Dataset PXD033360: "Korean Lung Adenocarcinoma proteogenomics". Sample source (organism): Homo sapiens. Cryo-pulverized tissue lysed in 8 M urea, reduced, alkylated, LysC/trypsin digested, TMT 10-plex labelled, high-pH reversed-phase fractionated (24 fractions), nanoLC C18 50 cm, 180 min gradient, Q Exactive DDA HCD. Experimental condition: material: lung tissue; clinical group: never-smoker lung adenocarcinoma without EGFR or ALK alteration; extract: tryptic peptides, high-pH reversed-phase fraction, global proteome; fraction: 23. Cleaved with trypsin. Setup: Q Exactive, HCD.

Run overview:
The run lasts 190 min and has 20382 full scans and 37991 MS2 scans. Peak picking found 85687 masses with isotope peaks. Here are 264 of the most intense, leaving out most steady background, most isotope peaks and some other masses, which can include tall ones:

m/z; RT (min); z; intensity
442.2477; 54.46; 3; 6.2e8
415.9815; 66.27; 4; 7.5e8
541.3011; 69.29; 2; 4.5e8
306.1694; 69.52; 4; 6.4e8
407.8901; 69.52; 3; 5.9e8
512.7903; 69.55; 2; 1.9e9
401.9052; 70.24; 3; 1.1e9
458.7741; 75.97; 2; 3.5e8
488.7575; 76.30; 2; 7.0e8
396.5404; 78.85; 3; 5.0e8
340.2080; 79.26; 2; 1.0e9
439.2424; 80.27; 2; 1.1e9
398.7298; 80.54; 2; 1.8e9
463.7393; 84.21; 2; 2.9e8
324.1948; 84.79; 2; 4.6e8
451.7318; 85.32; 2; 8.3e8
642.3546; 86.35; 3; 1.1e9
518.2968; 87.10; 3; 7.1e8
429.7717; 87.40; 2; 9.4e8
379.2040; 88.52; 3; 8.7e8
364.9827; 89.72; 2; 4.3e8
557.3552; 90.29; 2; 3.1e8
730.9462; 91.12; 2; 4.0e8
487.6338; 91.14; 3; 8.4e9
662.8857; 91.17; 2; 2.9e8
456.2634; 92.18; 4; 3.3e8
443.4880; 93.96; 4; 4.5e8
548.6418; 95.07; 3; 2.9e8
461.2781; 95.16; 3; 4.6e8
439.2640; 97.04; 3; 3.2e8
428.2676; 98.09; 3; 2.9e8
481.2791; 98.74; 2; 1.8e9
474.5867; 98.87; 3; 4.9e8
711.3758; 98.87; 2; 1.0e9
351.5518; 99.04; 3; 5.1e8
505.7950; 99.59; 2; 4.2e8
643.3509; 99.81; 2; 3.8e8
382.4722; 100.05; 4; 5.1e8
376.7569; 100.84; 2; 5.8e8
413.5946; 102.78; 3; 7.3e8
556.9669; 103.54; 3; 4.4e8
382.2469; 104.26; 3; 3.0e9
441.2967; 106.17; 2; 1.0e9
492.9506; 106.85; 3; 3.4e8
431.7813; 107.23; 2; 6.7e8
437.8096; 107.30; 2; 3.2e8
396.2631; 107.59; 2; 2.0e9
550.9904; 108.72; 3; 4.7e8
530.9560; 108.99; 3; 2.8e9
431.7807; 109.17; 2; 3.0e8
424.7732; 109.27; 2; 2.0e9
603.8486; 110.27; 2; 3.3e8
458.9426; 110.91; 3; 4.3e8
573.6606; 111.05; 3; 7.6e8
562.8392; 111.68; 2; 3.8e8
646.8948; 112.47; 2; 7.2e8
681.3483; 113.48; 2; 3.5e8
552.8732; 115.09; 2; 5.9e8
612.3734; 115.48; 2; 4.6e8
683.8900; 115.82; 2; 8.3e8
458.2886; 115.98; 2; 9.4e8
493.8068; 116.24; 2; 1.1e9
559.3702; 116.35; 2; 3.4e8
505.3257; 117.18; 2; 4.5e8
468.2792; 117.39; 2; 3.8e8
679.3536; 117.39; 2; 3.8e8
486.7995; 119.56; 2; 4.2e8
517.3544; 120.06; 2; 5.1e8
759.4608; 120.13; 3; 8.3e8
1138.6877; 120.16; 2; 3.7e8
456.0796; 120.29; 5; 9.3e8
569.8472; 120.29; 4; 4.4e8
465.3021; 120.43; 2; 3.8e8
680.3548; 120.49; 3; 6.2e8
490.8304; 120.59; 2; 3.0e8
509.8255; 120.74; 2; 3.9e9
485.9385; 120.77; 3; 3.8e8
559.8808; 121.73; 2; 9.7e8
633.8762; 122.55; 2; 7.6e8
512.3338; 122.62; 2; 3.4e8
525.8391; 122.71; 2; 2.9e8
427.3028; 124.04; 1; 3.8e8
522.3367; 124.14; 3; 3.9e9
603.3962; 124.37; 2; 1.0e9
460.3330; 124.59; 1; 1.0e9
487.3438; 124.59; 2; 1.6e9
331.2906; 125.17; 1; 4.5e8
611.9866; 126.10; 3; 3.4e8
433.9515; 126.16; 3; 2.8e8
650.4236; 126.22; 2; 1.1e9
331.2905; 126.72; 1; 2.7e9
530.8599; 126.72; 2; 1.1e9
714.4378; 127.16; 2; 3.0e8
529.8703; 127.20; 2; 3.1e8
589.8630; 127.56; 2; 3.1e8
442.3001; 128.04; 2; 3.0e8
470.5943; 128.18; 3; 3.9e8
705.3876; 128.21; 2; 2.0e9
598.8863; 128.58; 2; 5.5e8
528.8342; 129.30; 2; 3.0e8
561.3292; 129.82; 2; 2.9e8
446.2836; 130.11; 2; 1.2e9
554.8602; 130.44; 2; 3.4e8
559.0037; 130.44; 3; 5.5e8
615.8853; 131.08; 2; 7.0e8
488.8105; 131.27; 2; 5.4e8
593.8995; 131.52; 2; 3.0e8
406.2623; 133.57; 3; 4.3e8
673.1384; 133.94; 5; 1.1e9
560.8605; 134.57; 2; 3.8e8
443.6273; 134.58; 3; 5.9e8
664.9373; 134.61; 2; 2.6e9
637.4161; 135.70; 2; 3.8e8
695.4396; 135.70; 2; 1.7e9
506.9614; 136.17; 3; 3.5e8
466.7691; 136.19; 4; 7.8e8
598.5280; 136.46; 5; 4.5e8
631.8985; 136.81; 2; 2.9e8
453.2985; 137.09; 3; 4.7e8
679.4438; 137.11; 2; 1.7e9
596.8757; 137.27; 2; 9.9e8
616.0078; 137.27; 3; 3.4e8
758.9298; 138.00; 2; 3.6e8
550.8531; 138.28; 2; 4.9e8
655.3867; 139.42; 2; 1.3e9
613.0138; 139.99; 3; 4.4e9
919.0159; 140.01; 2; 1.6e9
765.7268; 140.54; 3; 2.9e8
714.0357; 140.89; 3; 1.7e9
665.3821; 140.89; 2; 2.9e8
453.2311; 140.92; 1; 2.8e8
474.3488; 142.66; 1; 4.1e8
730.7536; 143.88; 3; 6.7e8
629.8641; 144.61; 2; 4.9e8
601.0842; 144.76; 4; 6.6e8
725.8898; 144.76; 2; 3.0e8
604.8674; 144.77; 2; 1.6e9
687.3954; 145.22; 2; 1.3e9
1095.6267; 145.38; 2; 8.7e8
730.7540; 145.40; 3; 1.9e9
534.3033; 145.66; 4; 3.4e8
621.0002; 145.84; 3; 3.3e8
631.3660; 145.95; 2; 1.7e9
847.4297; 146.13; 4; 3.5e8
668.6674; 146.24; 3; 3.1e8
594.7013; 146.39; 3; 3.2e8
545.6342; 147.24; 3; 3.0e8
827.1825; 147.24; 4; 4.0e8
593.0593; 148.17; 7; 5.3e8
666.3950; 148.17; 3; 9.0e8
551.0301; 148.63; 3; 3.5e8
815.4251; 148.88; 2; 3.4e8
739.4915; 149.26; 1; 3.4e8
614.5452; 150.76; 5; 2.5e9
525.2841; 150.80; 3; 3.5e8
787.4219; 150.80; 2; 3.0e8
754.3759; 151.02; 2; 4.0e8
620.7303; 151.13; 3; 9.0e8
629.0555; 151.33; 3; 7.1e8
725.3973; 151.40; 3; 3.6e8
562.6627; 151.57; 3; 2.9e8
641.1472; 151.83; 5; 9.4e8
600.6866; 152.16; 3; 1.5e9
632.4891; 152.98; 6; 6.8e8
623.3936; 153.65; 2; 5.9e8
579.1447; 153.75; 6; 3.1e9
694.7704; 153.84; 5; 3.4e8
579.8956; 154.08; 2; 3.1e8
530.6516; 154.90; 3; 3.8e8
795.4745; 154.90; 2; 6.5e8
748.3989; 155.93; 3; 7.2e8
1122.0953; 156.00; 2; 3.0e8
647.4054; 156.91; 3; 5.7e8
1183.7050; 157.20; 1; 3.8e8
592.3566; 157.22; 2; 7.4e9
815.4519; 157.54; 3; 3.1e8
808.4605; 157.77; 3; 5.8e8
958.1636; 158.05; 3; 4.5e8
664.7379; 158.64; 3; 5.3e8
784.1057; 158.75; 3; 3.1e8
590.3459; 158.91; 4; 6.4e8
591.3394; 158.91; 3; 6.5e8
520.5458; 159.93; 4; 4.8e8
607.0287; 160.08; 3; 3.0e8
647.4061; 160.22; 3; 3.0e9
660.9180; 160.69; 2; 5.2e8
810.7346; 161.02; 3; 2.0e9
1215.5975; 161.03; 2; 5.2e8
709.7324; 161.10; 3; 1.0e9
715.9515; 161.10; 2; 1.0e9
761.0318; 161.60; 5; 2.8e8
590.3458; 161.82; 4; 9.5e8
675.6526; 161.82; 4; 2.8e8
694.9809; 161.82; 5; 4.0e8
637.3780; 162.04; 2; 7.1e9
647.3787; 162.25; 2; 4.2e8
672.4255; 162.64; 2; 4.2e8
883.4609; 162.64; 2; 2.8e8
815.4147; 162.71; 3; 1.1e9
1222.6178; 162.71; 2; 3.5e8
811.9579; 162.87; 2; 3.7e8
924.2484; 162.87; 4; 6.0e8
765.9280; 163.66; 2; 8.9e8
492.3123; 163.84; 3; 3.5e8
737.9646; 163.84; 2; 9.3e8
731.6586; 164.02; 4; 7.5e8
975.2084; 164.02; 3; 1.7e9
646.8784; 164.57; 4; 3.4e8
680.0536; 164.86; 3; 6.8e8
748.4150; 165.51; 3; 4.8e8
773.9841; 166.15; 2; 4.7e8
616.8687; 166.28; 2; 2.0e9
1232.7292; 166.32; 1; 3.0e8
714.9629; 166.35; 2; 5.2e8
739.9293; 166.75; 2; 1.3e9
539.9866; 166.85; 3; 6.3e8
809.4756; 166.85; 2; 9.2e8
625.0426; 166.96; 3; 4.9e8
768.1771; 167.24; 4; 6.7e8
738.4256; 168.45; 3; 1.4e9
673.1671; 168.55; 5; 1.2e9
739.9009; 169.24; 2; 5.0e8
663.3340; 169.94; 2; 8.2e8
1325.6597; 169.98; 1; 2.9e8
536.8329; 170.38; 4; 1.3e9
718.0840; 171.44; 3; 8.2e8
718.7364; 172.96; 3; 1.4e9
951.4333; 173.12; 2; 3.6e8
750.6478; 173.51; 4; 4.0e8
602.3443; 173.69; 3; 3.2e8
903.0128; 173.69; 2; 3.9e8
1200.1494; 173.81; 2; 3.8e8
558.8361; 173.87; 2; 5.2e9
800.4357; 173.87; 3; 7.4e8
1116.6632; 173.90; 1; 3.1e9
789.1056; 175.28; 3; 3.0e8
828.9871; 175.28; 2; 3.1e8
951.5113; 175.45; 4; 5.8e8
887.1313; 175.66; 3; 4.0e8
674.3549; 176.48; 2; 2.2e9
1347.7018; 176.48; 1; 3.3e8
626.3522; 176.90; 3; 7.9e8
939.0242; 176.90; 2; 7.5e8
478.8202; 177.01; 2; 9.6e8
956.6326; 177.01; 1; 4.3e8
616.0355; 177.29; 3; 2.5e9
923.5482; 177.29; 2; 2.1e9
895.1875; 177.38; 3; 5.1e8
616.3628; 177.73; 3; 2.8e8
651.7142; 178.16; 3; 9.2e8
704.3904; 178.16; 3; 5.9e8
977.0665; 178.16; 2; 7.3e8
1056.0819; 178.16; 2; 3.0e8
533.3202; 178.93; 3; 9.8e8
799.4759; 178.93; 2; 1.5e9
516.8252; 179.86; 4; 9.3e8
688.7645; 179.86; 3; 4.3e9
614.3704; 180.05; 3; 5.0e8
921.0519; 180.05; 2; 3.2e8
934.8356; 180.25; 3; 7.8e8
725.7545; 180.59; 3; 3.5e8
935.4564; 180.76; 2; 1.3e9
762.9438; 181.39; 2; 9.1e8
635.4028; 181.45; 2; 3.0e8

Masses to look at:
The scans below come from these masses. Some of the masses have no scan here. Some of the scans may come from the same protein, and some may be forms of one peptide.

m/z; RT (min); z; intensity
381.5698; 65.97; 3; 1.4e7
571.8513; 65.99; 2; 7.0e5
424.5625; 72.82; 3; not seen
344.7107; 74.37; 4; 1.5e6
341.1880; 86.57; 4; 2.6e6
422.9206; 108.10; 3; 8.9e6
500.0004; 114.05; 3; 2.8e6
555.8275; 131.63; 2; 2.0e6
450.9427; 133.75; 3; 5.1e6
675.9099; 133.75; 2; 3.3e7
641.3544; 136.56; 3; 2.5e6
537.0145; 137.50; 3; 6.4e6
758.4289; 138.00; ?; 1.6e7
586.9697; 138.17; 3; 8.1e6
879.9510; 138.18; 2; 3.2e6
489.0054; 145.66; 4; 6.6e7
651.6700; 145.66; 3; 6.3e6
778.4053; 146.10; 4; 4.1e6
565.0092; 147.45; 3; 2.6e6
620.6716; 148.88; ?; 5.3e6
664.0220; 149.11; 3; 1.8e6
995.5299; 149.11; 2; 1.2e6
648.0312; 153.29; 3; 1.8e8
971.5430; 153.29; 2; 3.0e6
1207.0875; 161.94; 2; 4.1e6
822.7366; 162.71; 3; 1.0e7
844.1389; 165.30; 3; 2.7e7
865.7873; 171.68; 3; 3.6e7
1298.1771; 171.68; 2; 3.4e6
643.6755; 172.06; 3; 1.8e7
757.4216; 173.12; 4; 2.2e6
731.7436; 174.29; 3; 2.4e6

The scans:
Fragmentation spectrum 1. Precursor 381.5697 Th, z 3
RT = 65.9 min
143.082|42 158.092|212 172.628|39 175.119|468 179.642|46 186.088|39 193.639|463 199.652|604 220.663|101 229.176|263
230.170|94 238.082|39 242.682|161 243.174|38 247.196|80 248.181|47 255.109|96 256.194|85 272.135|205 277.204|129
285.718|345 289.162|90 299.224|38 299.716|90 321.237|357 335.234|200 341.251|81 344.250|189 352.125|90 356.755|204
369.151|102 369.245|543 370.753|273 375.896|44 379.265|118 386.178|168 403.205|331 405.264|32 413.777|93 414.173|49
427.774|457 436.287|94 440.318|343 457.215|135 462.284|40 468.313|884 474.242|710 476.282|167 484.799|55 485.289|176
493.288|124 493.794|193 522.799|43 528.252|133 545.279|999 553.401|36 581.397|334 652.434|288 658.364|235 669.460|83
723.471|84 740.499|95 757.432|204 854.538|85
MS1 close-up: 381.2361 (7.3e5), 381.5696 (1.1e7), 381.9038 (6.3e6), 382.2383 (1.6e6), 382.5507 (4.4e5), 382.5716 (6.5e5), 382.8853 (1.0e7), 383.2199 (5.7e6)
Marked peaks: y1 (175.119); y2 (289.162); y3 (403.205); y4 (474.242); y5 (545.279); y6 (658.364); y7 (757.432); b1++ (193.639); b2++ (243.174); b3++ (299.716); b4 (669.460); b4++ (335.234); b5 (740.499); b5++ (370.753); b6 (854.538); b6++ (427.774); b7++ (484.799); y1-NH3 (158.092); y2-NH3 (272.135); y3-NH3 (386.178); y4-NH3 (457.215); y5-NH3 (528.252); b2-NH3 (468.313); b3-NH3 (581.397); b4-NH3 (652.434); b5-NH3 (723.471); b7-NH3++ (476.282); prec-NH3+++ (375.896); internal AA (143.082); internal AN (186.088); whole tag (230.170)
Interpretation: [TMT6plex]-RVIAANNR
Probability: 99%
Source protein: Inositol monophosphatase 1 (IMPA1, P29218)

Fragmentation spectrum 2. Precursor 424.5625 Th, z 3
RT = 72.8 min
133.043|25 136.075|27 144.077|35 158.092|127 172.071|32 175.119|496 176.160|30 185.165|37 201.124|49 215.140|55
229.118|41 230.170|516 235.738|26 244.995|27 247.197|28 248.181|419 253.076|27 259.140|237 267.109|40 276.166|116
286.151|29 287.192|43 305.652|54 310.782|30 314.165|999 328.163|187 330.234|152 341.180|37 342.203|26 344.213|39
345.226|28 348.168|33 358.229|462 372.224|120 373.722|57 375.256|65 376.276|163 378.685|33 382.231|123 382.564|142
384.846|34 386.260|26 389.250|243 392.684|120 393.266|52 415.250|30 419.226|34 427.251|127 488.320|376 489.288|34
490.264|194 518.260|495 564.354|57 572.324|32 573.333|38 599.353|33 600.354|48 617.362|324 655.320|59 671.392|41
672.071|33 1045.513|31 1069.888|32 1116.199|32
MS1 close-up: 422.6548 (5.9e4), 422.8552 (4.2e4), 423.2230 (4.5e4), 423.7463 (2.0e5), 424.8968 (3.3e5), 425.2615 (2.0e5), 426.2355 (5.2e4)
Marked peaks: y1 (175.119); y2 (276.166); y3 (389.250); y4 (488.320); y5 (617.362); b1 (358.229); b2 (518.260); b3 (655.320); b3++ (328.163); b4++ (392.684); y1-NH3 (158.092); y2-NH3 (259.140); y3-NH3 (372.224); y5-H2O (599.353); a1 (330.234); a2 (490.264); internal EV-CO (201.124); internal LT (215.140); internal EV (229.118); internal HE (267.109); internal EVL (342.203); imm. C(cam) (133.043); whole tag (230.170)
Interpretation: [TMT6plex]-QC[Carbamidomethyl]HEVLTR
Probability: 99%
Source protein: Abscission/NoCut checkpoint regulator (ZFYVE19, Q96K21)

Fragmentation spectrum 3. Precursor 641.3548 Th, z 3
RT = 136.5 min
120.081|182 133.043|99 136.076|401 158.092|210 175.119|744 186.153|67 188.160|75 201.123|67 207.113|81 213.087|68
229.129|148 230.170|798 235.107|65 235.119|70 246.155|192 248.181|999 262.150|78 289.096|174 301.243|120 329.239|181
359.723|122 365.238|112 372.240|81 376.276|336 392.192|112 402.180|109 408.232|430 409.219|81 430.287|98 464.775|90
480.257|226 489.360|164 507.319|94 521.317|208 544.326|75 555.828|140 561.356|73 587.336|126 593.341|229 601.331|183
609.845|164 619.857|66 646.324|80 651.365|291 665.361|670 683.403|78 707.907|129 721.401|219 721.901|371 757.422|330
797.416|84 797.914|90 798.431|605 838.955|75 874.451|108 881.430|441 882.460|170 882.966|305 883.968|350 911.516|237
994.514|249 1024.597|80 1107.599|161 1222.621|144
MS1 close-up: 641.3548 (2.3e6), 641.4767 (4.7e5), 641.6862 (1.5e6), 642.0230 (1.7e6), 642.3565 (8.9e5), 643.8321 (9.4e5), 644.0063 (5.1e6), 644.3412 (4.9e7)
Marked peaks: y1 (175.119); y2 (246.155); y3 (409.219); y4 (480.257); y5 (593.341); y6 (721.401); y7 (881.430); y8 (994.514); y9 (1107.599); y10 (1222.621); y13++ (797.416); b1 (329.239); b2 (430.287); b3 (544.326); b5++ (408.232); b6++ (464.775); b7++ (521.317); b8++ (601.331); b9++ (665.361); b10++ (721.901); b11++ (757.422); b12++ (838.955); y1-NH3 (158.092); y2-NH3 (229.129); y3-NH3 (392.192); b4-NH3 (683.403); b5-NH3 (798.431); b6-NH3 (911.516); b7-NH3 (1024.597); a1 (301.243); internal AY-CO (207.113); internal AY (235.107); internal C[Carbamidomethyl]Q (289.096); internal IC[Carbamidomethyl]Q (402.180); imm. C(cam) (133.043); imm. Y (136.076); whole tag (230.170); y13++ isotope (797.914)
Interpretation: [TMT6plex]-VTNRDIIC[Carbamidomethyl]QIAYAR
Probability: 99%
Source protein: Large ribosomal subunit protein uL18 (RPL5, P46777)

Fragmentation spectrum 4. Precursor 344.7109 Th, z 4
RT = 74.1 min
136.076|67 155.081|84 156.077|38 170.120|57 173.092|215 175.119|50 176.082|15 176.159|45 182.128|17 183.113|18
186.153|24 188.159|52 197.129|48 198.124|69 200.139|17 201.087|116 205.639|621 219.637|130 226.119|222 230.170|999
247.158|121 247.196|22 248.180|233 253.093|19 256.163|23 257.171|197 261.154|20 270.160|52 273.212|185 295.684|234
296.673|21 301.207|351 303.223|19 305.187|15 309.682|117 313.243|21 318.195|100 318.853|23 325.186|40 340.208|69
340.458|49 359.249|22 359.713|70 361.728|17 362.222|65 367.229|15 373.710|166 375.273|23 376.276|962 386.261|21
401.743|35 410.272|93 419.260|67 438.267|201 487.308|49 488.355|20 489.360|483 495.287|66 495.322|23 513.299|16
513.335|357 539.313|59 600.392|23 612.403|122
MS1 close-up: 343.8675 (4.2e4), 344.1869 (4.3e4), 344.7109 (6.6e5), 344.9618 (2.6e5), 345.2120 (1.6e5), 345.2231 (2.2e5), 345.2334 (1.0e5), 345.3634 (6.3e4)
Marked peaks: y1 (376.276); y2 (513.335); y2++ (257.171); y3 (612.403); y5++ (419.260); b1 (301.207); b2 (438.267); b2++ (219.637); b3 (539.313); b3++ (270.160); y1-NH3 (359.249); y2-H2O (495.322); y4-NH3++ (362.222); b3-H2O++ (261.154); b4-H2O++ (309.682); b5-H2O++ (373.710); a1 (273.212); a2 (410.272); prec-H2O++++ (340.208); prec-NH3++++ (340.458); internal PQ-CO (198.124); internal PQ (226.119); internal PQV (325.186); whole tag (230.170)
Interpretation: [TMT6plex]-AHTPQVHK[TMT6plex]
Probability: 99%
Source protein: Large ribosomal subunit protein uL30m (MRPL30, Q8TCC3)

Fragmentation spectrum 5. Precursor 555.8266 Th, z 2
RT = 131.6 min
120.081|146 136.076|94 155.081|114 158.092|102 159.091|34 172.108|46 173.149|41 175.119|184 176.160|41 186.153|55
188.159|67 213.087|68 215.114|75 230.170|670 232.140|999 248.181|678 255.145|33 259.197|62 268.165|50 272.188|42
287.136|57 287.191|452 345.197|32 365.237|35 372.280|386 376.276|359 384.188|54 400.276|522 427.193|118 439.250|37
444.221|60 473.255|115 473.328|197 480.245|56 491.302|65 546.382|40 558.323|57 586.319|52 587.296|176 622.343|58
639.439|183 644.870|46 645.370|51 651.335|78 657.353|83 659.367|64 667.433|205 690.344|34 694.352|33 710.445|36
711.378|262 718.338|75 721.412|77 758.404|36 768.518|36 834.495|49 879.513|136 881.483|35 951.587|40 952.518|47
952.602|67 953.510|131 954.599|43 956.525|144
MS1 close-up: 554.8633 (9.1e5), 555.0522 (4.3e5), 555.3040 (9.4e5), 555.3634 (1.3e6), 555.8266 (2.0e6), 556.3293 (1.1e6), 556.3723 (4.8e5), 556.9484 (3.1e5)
Marked peaks: y1 (175.119); y2 (232.140); y4 (444.221); y7 (711.378); b1 (287.191); b2 (400.276); b5 (667.433); b7 (879.513); y1-NH3 (158.092); y2-NH3 (215.114); y4-NH3 (427.193); y7-NH3 (694.352); a1 (259.197); a2 (372.280); a5 (639.439); internal PG (155.081); internal PD (213.087); internal IPG (268.165); internal PGLPD (480.245); whole tag (230.170)
Interpretation: [TMT6plex]-GIPGLPDGR
Probability: 70%
Runners-up: anything else - 30%
Source protein: Multifunctional protein CAD (CAD, P27708), if the peptide is right

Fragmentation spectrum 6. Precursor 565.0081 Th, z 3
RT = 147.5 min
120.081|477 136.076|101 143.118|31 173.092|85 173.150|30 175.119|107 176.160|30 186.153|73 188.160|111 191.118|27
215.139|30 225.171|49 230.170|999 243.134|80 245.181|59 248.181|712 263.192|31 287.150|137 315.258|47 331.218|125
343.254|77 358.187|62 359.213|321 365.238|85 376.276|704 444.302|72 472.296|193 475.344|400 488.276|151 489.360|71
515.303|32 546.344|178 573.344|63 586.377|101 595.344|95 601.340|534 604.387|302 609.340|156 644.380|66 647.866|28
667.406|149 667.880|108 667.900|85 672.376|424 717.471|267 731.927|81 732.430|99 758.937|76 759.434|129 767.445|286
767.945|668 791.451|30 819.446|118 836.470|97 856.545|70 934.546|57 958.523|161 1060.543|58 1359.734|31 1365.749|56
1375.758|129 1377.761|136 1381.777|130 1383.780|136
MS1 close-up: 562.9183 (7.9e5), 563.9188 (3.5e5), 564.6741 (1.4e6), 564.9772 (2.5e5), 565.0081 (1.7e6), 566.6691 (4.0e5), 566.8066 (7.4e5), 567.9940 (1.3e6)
Marked peaks: y1 (376.276); y2 (475.344); y3 (604.387); y4 (717.471); y7++ (546.344); y9++ (667.406); b1 (359.213); b2 (472.296); b3 (601.340); b4 (672.376); b5 (819.446); b6++ (488.276); b8++ (609.340); y3-H2O (586.377); y5-NH3 (856.545); b6-NH3 (958.523); a1 (331.218); a2 (444.302); a3 (573.344); a4 (644.380); a5 (791.451); internal LE-CO (215.139); internal LE (243.134); imm. F (120.081); whole tag (230.170)
Interpretation: [TMT6plex]-ELEAFRLEVK[TMT6plex] via the M+1 peak
Probability: 99%
Source protein: A-kinase anchor protein 9 (AKAP9, Q99996)

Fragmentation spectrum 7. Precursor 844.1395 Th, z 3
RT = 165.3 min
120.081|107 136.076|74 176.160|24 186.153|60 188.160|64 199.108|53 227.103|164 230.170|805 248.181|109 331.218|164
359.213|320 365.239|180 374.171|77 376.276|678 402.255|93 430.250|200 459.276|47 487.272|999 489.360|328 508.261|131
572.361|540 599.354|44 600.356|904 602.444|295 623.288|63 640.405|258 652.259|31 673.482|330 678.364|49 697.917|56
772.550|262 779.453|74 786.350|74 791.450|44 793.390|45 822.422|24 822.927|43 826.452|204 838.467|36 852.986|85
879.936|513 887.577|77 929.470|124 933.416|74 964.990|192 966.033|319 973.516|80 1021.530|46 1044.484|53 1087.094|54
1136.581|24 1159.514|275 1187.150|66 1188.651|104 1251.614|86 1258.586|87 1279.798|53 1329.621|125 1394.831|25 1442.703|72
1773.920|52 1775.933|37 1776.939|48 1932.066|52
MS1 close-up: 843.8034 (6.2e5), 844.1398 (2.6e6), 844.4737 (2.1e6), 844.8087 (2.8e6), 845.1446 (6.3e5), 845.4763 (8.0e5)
Marked peaks: no assignments
Interpretation: not identified

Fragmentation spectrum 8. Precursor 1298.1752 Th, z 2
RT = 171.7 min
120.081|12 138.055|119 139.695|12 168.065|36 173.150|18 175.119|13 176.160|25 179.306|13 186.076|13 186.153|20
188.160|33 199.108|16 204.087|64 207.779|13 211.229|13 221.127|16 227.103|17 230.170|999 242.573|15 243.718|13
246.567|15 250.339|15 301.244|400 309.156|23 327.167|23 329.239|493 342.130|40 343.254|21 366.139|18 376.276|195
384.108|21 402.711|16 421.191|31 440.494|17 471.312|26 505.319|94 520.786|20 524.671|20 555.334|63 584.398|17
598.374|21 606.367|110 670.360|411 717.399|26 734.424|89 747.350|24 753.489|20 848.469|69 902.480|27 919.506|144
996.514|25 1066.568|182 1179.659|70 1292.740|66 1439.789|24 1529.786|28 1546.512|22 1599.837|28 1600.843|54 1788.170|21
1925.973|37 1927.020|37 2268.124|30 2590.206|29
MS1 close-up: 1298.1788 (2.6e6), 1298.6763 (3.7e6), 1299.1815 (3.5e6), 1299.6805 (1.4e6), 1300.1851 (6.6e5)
Marked peaks: y1 (376.276); y2 (505.319); y3 (606.367); y4 (734.424); y5 (848.469); y6 (919.506); y7 (1066.568); y8 (1179.659); y9 (1292.740); y11 (1599.837); b1 (329.239); b3 (555.334); b4 (670.360); b7 (996.514); b11 (1529.786); y4-NH3 (717.399); y6-NH3 (902.480); a1 (301.244); internal PT (199.108); internal PE (227.103); internal PTQ-H2O (309.156); internal PTQ (327.167); internal PED (342.130); internal C[Carbamidomethyl]FL (421.191); internal PTQC[Carbamidomethyl]FL (747.350); imm. F (120.081); whole tag (230.170)
Interpretation: [TMT6plex]-VPEDPTQC[Carbamidomethyl]FLLFANQTEK[TMT6plex]
Probability: 99%
Source protein: NADH-cytochrome b5 reductase 1 (CYB5R1, Q9UHQ9)

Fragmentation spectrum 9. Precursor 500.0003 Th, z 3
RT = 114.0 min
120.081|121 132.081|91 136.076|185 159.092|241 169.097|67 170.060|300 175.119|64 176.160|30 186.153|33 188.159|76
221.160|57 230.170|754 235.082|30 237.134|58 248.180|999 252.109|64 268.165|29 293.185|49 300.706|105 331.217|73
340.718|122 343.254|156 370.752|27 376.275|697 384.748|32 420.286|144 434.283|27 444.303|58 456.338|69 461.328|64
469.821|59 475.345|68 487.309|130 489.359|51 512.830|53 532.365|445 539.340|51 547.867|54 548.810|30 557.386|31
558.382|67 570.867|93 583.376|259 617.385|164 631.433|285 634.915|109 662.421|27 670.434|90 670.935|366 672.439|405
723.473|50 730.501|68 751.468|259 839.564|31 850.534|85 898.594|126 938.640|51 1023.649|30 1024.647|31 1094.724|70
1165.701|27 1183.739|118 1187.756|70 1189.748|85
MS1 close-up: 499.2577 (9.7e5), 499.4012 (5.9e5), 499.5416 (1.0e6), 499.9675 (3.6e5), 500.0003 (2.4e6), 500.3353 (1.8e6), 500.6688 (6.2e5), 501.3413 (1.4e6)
Marked peaks: y1 (376.275); y2 (475.345); y3 (532.365); y4 (631.433); y5 (730.501); y7 (898.594); b1 (331.217); b2 (444.303); b3++ (300.706); b5++ (384.748); b6++ (434.283); b8 (1023.649); b3-NH3 (583.376); b4-NH3++ (340.718); b5-NH3 (751.468); b6-NH3 (850.534); internal PAV (268.165); whole tag (230.170); b8 isotope (1024.647)
Interpretation: [TMT6plex]-TLRPAVVGVK[TMT6plex]
Probability: 99%
Source protein: Voltage-dependent calcium channel subunit alpha-2/delta-2 (CACNA2D2, Q9NY47)

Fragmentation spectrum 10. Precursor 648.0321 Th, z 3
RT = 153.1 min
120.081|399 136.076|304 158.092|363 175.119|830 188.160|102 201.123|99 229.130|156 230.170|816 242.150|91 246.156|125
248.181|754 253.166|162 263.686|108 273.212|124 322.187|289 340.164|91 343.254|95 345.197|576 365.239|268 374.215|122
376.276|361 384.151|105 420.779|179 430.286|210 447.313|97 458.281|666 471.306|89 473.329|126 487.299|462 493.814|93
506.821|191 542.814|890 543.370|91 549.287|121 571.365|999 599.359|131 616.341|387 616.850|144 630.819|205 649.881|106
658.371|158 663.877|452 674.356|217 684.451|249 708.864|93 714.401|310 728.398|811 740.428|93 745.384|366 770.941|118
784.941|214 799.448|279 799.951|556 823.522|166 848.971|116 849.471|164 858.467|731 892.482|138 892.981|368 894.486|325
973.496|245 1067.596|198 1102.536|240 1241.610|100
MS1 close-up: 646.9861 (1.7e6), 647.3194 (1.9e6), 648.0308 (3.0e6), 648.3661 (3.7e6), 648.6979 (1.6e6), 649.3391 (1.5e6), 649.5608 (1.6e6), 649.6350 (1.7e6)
Marked peaks: y1 (175.119); y2 (246.156); y3 (374.215); y4 (487.299); y5 (616.341); y6 (745.384); y7 (858.467); y8 (973.496); y9 (1102.536); y13++ (799.448); b1 (345.197); b2 (458.281); b3 (571.365); b4 (684.451); b5++ (420.779); b7++ (542.814); b8++ (599.359); b9++ (663.877); b10++ (728.398); b11++ (784.941); b12++ (848.971); y1-NH3 (158.092); y2-NH3 (229.130); y10-NH3 (1241.610); b5-NH3 (823.522); b7-NH3 (1067.596); a2 (430.286); a3 (543.370); internal LQ (242.150); whole tag (230.170); b12++ isotope (849.471)
Interpretation: [TMT6plex]-DIILREDLEELQAR
Probability: 99%
Source protein: NADH-cytochrome b5 reductase 1 (CYB5R1, Q9UHQ9)

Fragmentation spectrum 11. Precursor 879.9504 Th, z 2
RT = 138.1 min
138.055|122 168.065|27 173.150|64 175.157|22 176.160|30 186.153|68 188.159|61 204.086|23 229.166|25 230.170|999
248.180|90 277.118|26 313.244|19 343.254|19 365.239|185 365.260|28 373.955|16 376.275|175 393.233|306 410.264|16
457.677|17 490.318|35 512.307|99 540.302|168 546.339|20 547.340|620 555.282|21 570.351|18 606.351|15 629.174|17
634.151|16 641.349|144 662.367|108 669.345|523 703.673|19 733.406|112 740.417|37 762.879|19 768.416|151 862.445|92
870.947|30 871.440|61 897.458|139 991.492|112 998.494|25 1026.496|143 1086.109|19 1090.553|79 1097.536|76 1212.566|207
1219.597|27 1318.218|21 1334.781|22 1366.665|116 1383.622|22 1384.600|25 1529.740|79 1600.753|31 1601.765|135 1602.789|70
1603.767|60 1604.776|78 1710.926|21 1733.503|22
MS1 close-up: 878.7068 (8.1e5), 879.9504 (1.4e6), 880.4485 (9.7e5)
Marked peaks: y1 (376.275); y2 (490.318); y3 (547.340); y4 (662.367); y5 (733.406); y6 (862.445); y7 (991.492); y8 (1090.553); y9 (1219.597); y10 (1366.665); b1 (393.233); b2 (540.302); b3 (669.345); b4 (768.416); b5 (897.458); b6 (1026.496); b7 (1097.536); b8 (1212.566); b10 (1383.622); a1 (365.239); a2 (512.307); a3 (641.349); a4 (740.417); prec-H2O++ (870.947); prec-NH3++ (871.440); internal FE (277.118); whole tag (230.170)
Interpretation: [TMT6plex]-YFEVEEADGNK[TMT6plex]
Probability: 99%
Source protein: Oxygen-dependent coproporphyrinogen-III oxidase, mitochondrial (CPOX, P36551)

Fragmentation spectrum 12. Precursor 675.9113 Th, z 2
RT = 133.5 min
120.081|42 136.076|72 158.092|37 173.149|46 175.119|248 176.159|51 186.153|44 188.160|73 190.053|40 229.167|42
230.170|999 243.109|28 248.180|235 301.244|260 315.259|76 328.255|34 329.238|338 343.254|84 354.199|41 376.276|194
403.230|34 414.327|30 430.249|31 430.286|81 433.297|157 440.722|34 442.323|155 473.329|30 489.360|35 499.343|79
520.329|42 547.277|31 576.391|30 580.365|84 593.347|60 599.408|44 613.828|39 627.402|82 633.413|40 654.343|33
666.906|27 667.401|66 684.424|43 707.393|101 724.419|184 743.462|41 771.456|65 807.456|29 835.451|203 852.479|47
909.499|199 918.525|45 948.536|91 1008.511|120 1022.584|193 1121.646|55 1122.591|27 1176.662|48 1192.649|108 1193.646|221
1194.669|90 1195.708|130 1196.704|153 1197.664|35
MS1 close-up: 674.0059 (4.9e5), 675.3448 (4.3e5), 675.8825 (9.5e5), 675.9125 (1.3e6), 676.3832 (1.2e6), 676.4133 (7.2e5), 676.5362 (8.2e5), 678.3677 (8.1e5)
Marked peaks: y1 (376.276); y2 (433.297); y3 (580.365); y4 (667.401); y5 (724.419); y6 (852.479); y7 (909.499); y8 (1022.584); b1 (329.238); b2 (442.323); b3 (499.343); b4 (627.402); b5 (684.424); b6 (771.456); b7 (918.525); y5-NH3 (707.393); y5-NH3++ (354.199); y6-NH3 (835.451); a1 (301.244); a2 (414.327); a4 (599.408); a6 (743.462); prec-H2O++ (666.906); internal GQG (243.109); imm. F (120.081); whole tag (230.170)
Interpretation: [TMT6plex]-VLGQGSFGK[TMT6plex]
Probability: 99%
Source protein: Ribosomal protein S6 kinase alpha-1 (RPS6KA1, Q15418) (or a close relative)

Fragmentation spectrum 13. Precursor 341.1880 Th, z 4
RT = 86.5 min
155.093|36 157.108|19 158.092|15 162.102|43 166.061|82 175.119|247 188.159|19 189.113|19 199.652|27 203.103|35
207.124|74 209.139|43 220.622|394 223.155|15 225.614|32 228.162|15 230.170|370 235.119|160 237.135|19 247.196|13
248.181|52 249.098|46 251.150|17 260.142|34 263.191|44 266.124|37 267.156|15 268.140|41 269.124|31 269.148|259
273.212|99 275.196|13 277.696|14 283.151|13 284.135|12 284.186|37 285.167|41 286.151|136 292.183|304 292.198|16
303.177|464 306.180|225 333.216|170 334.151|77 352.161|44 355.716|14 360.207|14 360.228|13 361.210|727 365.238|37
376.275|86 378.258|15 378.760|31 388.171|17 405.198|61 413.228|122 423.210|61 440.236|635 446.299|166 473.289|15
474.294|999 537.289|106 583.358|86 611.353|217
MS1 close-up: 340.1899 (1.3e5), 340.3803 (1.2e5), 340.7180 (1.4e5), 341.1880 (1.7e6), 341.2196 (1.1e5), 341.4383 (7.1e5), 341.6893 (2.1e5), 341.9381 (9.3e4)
Marked peaks: y1 (175.119); y2 (303.177); y3 (440.236); y3++ (220.622); y4 (537.289); y4++ (269.148); b1 (361.210); b2 (474.294); b3 (611.353); b3++ (306.180); b4++ (355.716); b5++ (413.228); y1-H2O (157.108); y1-NH3 (158.092); y2-H2O (285.167); y2-NH3 (286.151); y3-NH3 (423.210); a1 (333.216); a2 (446.299); a3 (583.358); internal PH-CO (207.124); internal HV-CO (209.139); internal LH-CO (223.155); internal PH (235.119); internal HV (237.135); internal LH (251.150); internal HQ (266.124); internal HVD (352.161); whole tag (230.170)
Interpretation: [TMT6plex]-MLHVDPHQR
Probability: 99%
Source protein: Ribosomal protein S6 kinase alpha-1 (RPS6KA1, Q15418) (or a close relative)

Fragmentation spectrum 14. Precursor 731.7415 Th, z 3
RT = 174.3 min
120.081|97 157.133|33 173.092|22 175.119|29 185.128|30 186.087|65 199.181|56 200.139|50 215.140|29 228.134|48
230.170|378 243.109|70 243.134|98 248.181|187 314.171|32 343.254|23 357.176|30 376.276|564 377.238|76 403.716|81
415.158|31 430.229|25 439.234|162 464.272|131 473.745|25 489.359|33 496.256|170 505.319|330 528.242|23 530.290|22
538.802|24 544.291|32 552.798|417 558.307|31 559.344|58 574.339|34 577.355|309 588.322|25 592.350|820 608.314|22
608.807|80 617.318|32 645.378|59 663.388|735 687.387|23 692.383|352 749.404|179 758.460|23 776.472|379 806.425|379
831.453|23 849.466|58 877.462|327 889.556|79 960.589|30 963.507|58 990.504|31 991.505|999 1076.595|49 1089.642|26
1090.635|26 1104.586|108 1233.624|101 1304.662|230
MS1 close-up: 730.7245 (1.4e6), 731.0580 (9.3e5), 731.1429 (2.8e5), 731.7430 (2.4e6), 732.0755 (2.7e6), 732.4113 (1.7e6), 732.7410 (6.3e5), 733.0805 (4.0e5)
Marked peaks: y1 (376.276); y2 (505.319); y3 (592.350); y4 (663.388); y5 (776.472); y6 (889.556); y7 (960.589); y8 (1089.642); b1 (377.238); b2 (464.272); b3 (577.355); b4 (692.383); b5 (749.404); b6 (806.425); b7 (877.462); b8 (991.505); b9 (1104.586); b10 (1233.624); b11 (1304.662); y3-H2O (574.339); y4-H2O (645.378); y5-H2O (758.460); b3-H2O (559.344); a7 (849.466); a8 (963.507); a9 (1076.595); internal AI-CO (157.133); internal AI (185.128); internal AN (186.087); internal NI-CO (200.139); internal IE-CO (215.140); internal NI (228.134); internal GAN (243.109); internal IE (243.134); internal IEA (314.171); internal NIE (357.176); imm. F (120.081); whole tag (230.170)
Interpretation: [TMT6plex]-FSLN[Deamidated]GGANIEAIIASEK[TMT6plex]
Probability: 99%
Source protein: A-kinase anchor protein 9 (AKAP9, Q99996)

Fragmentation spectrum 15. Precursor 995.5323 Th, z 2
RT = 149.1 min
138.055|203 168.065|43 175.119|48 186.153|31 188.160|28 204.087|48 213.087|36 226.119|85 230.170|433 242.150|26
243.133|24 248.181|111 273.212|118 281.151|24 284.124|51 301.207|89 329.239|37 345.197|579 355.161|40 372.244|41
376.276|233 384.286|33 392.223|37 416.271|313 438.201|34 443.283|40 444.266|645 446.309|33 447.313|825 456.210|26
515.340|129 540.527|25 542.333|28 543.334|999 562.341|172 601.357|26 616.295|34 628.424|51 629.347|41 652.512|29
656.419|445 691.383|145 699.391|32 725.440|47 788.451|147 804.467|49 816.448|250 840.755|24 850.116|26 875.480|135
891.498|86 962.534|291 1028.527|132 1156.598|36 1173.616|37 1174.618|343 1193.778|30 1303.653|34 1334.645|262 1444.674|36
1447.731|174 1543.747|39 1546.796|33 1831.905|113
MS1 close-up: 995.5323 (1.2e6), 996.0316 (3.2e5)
Marked peaks: y1 (376.276); y2 (447.313); y3 (562.341); y4 (691.383); y5 (804.467); y6 (891.498); y7 (962.534); y9 (1174.618); y10 (1334.645); y11 (1447.731); y12 (1546.796); b1 (345.197); b2 (444.266); b3 (543.334); b4 (656.419); b5 (816.448); b7 (1028.527); b12 (1543.747); y9-H2O (1156.598); a2 (416.271); a3 (515.340); a4 (628.424); a5 (788.451); internal PD (213.087); internal LE (243.133); internal PDA (284.124); whole tag (230.170)
Interpretation: [TMT6plex]-DVVIC[Carbamidomethyl]PDASLEDAK[TMT6plex]
Probability: 99%
Source protein: Parkinson disease protein 7 (PARK7, Q99497)

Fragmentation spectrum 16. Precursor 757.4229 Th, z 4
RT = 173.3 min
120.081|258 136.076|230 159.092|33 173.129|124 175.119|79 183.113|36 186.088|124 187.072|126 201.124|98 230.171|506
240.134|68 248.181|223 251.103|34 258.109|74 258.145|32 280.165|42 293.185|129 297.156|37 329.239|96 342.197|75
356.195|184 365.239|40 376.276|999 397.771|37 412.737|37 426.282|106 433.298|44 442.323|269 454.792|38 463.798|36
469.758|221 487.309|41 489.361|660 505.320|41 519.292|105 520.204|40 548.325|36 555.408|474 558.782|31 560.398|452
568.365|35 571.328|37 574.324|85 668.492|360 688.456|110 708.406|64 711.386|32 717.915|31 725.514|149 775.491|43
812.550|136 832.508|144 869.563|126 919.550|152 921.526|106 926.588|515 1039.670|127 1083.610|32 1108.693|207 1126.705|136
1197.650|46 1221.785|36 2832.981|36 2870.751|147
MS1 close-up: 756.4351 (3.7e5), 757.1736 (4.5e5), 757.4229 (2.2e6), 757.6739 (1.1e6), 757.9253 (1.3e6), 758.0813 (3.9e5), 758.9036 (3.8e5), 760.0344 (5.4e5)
Marked peaks: y1 (376.276); y2 (489.361); y3 (560.398); y4 (688.456); y5 (775.491); y6 (832.508); y7 (919.550); b1 (329.239); b2 (442.323); b3 (555.408); b4 (668.492); b5 (725.514); b6 (812.550); b7 (869.563); b8 (926.588); b9 (1039.670); b10 (1126.705); b10-H2O (1108.693); b11-H2O (1221.785); internal LS-CO (173.129); internal LS-H2O (183.113); internal GQ (186.088); internal GE (187.072); internal LS (201.124); internal LGS-H2O (240.134); internal YS (251.103); internal AGE (258.109); internal LGS (258.145); imm. F (120.081); imm. Y (136.076); whole tag (230.171)
Interpretation: [TMT6plex]-VLILGSGGLSIGQAGEFDYSGSQAIK[TMT6plex] via the M+1 peak
Probability: 99%
Source protein: Multifunctional protein CAD (CAD, P27708)

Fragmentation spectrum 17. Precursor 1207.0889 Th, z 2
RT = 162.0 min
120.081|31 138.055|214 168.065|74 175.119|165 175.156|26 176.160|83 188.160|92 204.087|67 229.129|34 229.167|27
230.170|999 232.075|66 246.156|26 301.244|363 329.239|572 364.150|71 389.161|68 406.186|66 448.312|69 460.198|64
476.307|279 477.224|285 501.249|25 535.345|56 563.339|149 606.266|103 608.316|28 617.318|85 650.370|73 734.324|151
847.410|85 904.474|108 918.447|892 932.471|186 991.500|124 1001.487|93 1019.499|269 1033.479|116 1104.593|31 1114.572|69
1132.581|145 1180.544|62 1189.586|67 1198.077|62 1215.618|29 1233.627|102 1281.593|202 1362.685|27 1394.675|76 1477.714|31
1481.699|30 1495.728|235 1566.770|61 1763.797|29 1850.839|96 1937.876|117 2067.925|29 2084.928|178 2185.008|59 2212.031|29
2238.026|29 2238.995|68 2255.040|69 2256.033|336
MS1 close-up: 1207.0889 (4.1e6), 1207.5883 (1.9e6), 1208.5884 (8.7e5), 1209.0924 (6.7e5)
Marked peaks: y1 (175.119); y2 (246.156); y3 (406.186); y4 (477.224); y5 (606.266); y6 (734.324); y7 (847.410); y8 (918.447); y9 (1033.479); y10 (1180.544); y11 (1281.593); y12 (1394.675); y13 (1481.699); y16 (1763.797); y17 (1850.839); y18 (1937.876); y19 (2084.928); b1 (329.239); b2 (476.307); b3 (563.339); b4 (650.370); b7 (932.471); b8 (1019.499); b9 (1132.581); b10 (1233.627); b12 (1495.728); b13 (1566.770); y2-NH3 (229.129); y3-NH3 (389.161); y4-NH3 (460.198); y19-NH3 (2067.925); b8-H2O (1001.487); b9-H2O (1114.572); b10-H2O (1215.618); b11-H2O (1362.685); b12-H2O (1477.714); a1 (301.244); a2 (448.312); a3 (535.345); a7 (904.474); a8 (991.500); a9 (1104.593); prec-H2O++ (1198.077); internal AC[Carbamidomethyl] (232.075); internal TFD (364.150); imm. F (120.081); whole tag (230.170)
Interpretation: [TMT6plex]-VFSSN[Ammonia-loss]GQSITFDAIQEAC[Carbamidomethyl]AR
Probability: 40%
Runners-up: [TMT6plex]-VFSSNGQ[Ammonia-loss]SITFDAIQEAC[Carbamidomethyl]AR - 30%; anything else - 30%
Source protein: Pulmonary surfactant-associated protein A1 (SFTPA1, Q8IWL2) (or a close relative), if the peptide is right

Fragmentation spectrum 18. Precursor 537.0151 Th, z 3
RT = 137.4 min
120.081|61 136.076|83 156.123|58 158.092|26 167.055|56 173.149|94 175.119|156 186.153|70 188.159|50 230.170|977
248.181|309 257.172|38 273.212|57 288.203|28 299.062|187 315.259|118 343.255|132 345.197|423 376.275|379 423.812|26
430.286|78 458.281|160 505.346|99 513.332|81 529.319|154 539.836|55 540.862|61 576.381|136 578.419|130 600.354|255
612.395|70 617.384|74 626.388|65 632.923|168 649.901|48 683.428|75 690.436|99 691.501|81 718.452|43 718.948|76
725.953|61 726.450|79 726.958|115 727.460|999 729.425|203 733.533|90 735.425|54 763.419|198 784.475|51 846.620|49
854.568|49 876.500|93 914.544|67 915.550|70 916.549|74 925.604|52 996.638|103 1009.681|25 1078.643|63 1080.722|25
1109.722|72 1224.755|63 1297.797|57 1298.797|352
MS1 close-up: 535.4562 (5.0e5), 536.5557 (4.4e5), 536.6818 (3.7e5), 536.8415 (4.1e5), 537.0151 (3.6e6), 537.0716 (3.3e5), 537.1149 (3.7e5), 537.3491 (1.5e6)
Marked peaks: y1 (376.275); y2 (733.533); y3 (846.620); y3++ (423.812); y4 (1009.681); y4++ (505.346); y5 (1080.722); y5++ (540.862); y6++ (576.381); y7++ (632.923); b1 (345.197); b2 (458.281); b3 (529.319); b4 (600.354); b5 (763.419); b6 (876.500); b7++ (617.384); a2 (430.286); a5 (735.425); imm. Y (136.076); whole tag (230.170)
Interpretation: [TMT6plex]-DIAAYIK[TMT6plex]K[TMT6plex]
Probability: 99%
Source protein: Dynein light chain 2, cytoplasmic (DYNLL2, Q96FJ2)

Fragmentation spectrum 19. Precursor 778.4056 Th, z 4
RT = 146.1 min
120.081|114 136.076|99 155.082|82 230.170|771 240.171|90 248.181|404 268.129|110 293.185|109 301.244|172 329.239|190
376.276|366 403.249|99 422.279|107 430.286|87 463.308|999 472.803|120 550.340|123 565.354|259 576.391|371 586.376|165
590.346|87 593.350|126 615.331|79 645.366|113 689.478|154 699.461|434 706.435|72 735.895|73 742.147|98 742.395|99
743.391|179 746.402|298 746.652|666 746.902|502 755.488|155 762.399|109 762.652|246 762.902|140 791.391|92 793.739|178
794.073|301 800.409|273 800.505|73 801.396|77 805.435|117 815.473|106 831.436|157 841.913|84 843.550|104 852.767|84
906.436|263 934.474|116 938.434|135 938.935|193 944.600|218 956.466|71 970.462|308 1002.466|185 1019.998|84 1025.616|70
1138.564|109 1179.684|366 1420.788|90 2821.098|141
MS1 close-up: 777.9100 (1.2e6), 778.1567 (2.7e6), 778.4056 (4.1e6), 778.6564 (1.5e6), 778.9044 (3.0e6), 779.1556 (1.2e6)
Marked peaks: y1 (376.276); y2 (463.308); y3 (576.391); y4 (689.478); b1 (329.239); b2 (430.286); b3 (593.350); b13++ (938.434); b14++ (1002.466); y6-CH4SO (843.550); y7-CH4SO (944.600); b5-CH4SO (805.435); b6-CH4SO (934.474); a1 (301.244); a3 (565.354); prec-CH4SO++++ (762.399); imm. F (120.081); imm. Y (136.076); whole tag (230.170); prec-CH4SO++++ isotope (762.652); prec-CH4SO++++ 2nd isotope (762.902); b13++ isotope (938.935)
Interpretation: [TMT6plex]-VTYM[Oxidation]EEERNFTTEQVTAM[Oxidation]LLSK[TMT6plex]
Probability: 90%
Source protein: Heat shock 70 kDa protein 4 (HSPA4, P34932)

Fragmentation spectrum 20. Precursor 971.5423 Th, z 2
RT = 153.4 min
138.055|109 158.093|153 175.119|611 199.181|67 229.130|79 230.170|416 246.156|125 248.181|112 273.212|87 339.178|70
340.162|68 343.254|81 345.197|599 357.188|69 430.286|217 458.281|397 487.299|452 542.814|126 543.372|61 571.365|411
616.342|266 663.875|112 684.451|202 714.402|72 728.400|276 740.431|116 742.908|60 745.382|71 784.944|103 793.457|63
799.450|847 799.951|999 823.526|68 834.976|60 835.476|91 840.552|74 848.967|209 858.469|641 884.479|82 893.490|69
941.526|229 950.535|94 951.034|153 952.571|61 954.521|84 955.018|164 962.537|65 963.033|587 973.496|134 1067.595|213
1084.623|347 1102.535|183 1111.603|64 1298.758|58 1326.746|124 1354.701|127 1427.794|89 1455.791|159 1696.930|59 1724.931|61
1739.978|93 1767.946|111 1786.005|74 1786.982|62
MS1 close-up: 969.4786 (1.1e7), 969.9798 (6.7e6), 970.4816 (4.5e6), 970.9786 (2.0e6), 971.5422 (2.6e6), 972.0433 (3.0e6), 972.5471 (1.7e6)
The same neutral mass as scan 10, in a different charge state and at about the same time. Shared peaks include scan 10's y2, y4, y5, y6, y7, y8, y9 and y13++.
Marked peaks: y1 (175.119); y2 (246.156); y4 (487.299); y5 (616.342); y6 (745.382); y7 (858.469); y8 (973.496); y9 (1102.535); y12++ (742.908); y13++ (799.450); b1 (345.197); b2 (458.281); b3 (571.365); b4 (684.451); b5 (840.552); b7 (1084.623); b7++ (542.814); b9 (1326.746); b9++ (663.875); b10 (1455.791); b10++ (728.400); b11++ (784.944); b12 (1696.930); b12++ (848.967); y1-NH3 (158.093); y2-NH3 (229.130); y3-NH3 (357.188); y11-NH3 (1354.701); b5-NH3 (823.526); b6-NH3 (952.571); b7-NH3 (1067.595); a2 (430.286); a3 (543.372); a9 (1298.758); a10 (1427.794); prec-H2O++ (962.537); prec-NH3++ (963.033); whole tag (230.170); y13++ isotope (799.951)
Interpretation: [TMT6plex]-DIILREDLEELQAR
Probability: 99%
Source protein: NADH-cytochrome b5 reductase 1 (CYB5R1, Q9UHQ9)

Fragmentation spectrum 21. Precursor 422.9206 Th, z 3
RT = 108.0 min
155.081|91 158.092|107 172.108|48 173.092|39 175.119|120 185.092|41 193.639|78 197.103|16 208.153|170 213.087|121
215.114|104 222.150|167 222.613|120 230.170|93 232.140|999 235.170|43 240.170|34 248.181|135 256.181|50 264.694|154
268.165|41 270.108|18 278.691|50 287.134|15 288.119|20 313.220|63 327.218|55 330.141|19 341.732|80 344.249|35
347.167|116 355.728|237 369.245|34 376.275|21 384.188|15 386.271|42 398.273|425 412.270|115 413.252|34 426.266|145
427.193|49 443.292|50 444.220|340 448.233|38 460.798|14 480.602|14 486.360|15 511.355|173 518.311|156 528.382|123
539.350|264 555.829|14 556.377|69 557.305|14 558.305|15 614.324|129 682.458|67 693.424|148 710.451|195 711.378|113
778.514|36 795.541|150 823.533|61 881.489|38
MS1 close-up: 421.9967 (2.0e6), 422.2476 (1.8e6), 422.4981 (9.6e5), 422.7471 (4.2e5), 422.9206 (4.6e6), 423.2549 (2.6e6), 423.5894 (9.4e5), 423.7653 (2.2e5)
Marked peaks: y1 (175.119); y2 (232.140); y3 (347.167); y4 (444.220); y4++ (222.613); y5 (557.305); y6 (614.324); y7 (711.378); y9 (881.489); b1 (386.271); b1++ (193.639); b2 (443.292); b2++ (222.150); b3 (556.377); b3++ (278.691); b4++ (327.218); b5 (710.451); b5++ (355.728); b6 (823.533); b6++ (412.270); b7++ (460.798); b8++ (518.311); y1-NH3 (158.092); y2-NH3 (215.114); y3-NH3 (330.141); y4-NH3 (427.193); b2-NH3 (426.266); b3-NH3 (539.350); b5-NH3 (693.424); a3 (528.382); a5 (682.458); a6 (795.541); internal PG (155.081); internal PD-CO (185.092); internal PD (213.087); internal GIP (268.165); internal PDG (270.108); whole tag (230.170)
Interpretation: [TMT6plex]-RGIPGLPDGR
Probability: 99%
Source protein: Multifunctional protein CAD (CAD, P27708)

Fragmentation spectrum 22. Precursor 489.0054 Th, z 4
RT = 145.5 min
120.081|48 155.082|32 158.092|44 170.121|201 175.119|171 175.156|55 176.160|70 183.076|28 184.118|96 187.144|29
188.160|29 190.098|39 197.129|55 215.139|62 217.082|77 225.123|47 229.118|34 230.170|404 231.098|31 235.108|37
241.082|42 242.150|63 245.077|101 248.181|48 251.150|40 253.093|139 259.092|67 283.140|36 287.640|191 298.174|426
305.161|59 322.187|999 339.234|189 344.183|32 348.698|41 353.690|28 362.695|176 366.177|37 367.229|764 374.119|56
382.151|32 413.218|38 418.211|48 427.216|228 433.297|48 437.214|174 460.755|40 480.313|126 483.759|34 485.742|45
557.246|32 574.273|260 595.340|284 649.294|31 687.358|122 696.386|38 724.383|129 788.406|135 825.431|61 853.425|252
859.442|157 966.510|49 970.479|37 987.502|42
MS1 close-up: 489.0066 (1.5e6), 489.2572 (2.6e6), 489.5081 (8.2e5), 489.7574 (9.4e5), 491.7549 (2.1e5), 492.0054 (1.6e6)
Marked peaks: y1 (175.119); y2 (322.187); y3 (437.214); y4 (574.273); y4++ (287.640); y5 (687.358); y5++ (344.183); y6 (788.406); y7 (859.442); y8 (987.502); b1 (367.229); b1++ (184.118); b2 (480.313); b3 (595.340); b3++ (298.174); b4 (724.383); b4++ (362.695); b5 (853.425); b5++ (427.216); b6 (966.510); b6++ (483.759); y1-NH3 (158.092); y2-NH3 (305.161); y4-NH3 (557.246); y8-NH3 (970.479); y8-NH3++ (485.742); b4-H2O++ (353.690); b5-H2O++ (418.211); a1 (339.234); a4 (696.386); a5 (825.431); internal TL-CO (187.144); internal TL-H2O (197.129); internal TL (215.139); internal DE-CO (217.082); internal LD (229.118); internal EE-CO (231.098); internal EE-H2O (241.082); internal LQ (242.150); internal DE (245.077); internal LH (251.150); internal HD (253.093); internal EE (259.092); internal LHD (366.177); internal DEE (374.119); imm. F (120.081); whole tag (230.170)
Interpretation: [TMT6plex]-HLDEELQATLHDFR
Probability: 99%
Source protein: Pulmonary surfactant-associated protein A1 (SFTPA1, Q8IWL2) (or a close relative)

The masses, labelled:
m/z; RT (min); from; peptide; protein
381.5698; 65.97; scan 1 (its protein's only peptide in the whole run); [TMT6plex]-RVIAANNR; IMPA1 (rests on one peptide)
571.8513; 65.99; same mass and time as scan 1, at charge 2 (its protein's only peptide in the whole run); [TMT6plex]-RVIAANNR; IMPA1 (rests on one peptide)
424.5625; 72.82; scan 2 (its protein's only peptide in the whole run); [TMT6plex]-QC[Carbamidomethyl]HEVLTR; ZFYVE19 (rests on one peptide)
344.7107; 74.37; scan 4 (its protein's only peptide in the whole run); [TMT6plex]-AHTPQVHK[TMT6plex]; MRPL30 (rests on one peptide)
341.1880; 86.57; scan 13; [TMT6plex]-MLHVDPHQR; RPS6KA1 (or a close relative)
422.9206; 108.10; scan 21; [TMT6plex]-RGIPGLPDGR; CAD
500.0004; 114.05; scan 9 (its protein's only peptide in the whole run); [TMT6plex]-TLRPAVVGVK[TMT6plex]; CACNA2D2 (rests on one peptide)
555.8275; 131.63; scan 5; [TMT6plex]-GIPGLPDGR (uncertain); CAD, if the peptide is right
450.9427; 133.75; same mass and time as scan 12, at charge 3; [TMT6plex]-VLGQGSFGK[TMT6plex]; RPS6KA1 (or a close relative)
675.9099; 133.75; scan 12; [TMT6plex]-VLGQGSFGK[TMT6plex]; RPS6KA1 (or a close relative)
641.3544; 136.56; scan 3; [TMT6plex]-VTNRDIIC[Carbamidomethyl]QIAYAR; RPL5
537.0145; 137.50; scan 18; [TMT6plex]-DIAAYIK[TMT6plex]K[TMT6plex]; DYNLL2
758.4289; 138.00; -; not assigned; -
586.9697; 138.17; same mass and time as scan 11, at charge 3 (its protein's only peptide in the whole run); [TMT6plex]-YFEVEEADGNK[TMT6plex]; CPOX (rests on one peptide)
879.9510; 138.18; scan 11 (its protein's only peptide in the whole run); [TMT6plex]-YFEVEEADGNK[TMT6plex]; CPOX (rests on one peptide)
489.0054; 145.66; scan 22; [TMT6plex]-HLDEELQATLHDFR; SFTPA1 (or a close relative)
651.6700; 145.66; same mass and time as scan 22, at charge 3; [TMT6plex]-HLDEELQATLHDFR; SFTPA1 (or a close relative)
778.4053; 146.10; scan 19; [TMT6plex]-VTYM[Oxidation]EEERNFTTEQVTAM[Oxidation]LLSK[TMT6plex]; HSPA4
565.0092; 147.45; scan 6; [TMT6plex]-ELEAFRLEVK[TMT6plex] via the M+1 peak; AKAP9
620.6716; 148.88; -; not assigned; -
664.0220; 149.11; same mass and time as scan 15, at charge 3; [TMT6plex]-DVVIC[Carbamidomethyl]PDASLEDAK[TMT6plex]; PARK7
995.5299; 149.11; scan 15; [TMT6plex]-DVVIC[Carbamidomethyl]PDASLEDAK[TMT6plex]; PARK7
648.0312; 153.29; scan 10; [TMT6plex]-DIILREDLEELQAR; CYB5R1
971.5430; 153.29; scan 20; [TMT6plex]-DIILREDLEELQAR; CYB5R1
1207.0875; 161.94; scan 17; [TMT6plex]-VFSSN[Ammonia-loss]GQSITFDAIQEAC[Carbamidomethyl]AR (only a guess); SFTPA1 (or a close relative), if the peptide is right
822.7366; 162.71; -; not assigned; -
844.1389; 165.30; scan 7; not assigned; -
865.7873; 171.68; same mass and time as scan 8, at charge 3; [TMT6plex]-VPEDPTQC[Carbamidomethyl]FLLFANQTEK[TMT6plex]; CYB5R1
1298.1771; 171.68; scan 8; [TMT6plex]-VPEDPTQC[Carbamidomethyl]FLLFANQTEK[TMT6plex]; CYB5R1
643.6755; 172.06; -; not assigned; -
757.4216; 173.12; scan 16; [TMT6plex]-VLILGSGGLSIGQAGEFDYSGSQAIK[TMT6plex] via the M+1 peak; CAD
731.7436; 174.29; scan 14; [TMT6plex]-FSLN[Deamidated]GGANIEAIIASEK[TMT6plex]; AKAP9

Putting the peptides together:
- Scans 6 and 14: 2 peptides of A-kinase anchor protein 9 (AKAP9, Q99996). These scans cover residues 3188-3197 and 3636-3652 of its 3907 residues.
- Scans 8, 10 and 20: 2 peptides of NADH-cytochrome b5 reductase 1 (CYB5R1, Q9UHQ9). These scans cover residues 201-232 of its 305 residues.
- Scans 12 and 13: 2 peptides of Ribosomal protein S6 kinase alpha-1 (RPS6KA1, Q15418). These scans cover residues 67-75 and 655-663 of its 735 residues. Each could also come from a close relative.
- Scans 16 and 21: 2 peptides of Multifunctional protein CAD (CAD, P27708). These scans cover residues 396-421 and 1839-1848 of its 2225 residues. Scan 5 may belong here too.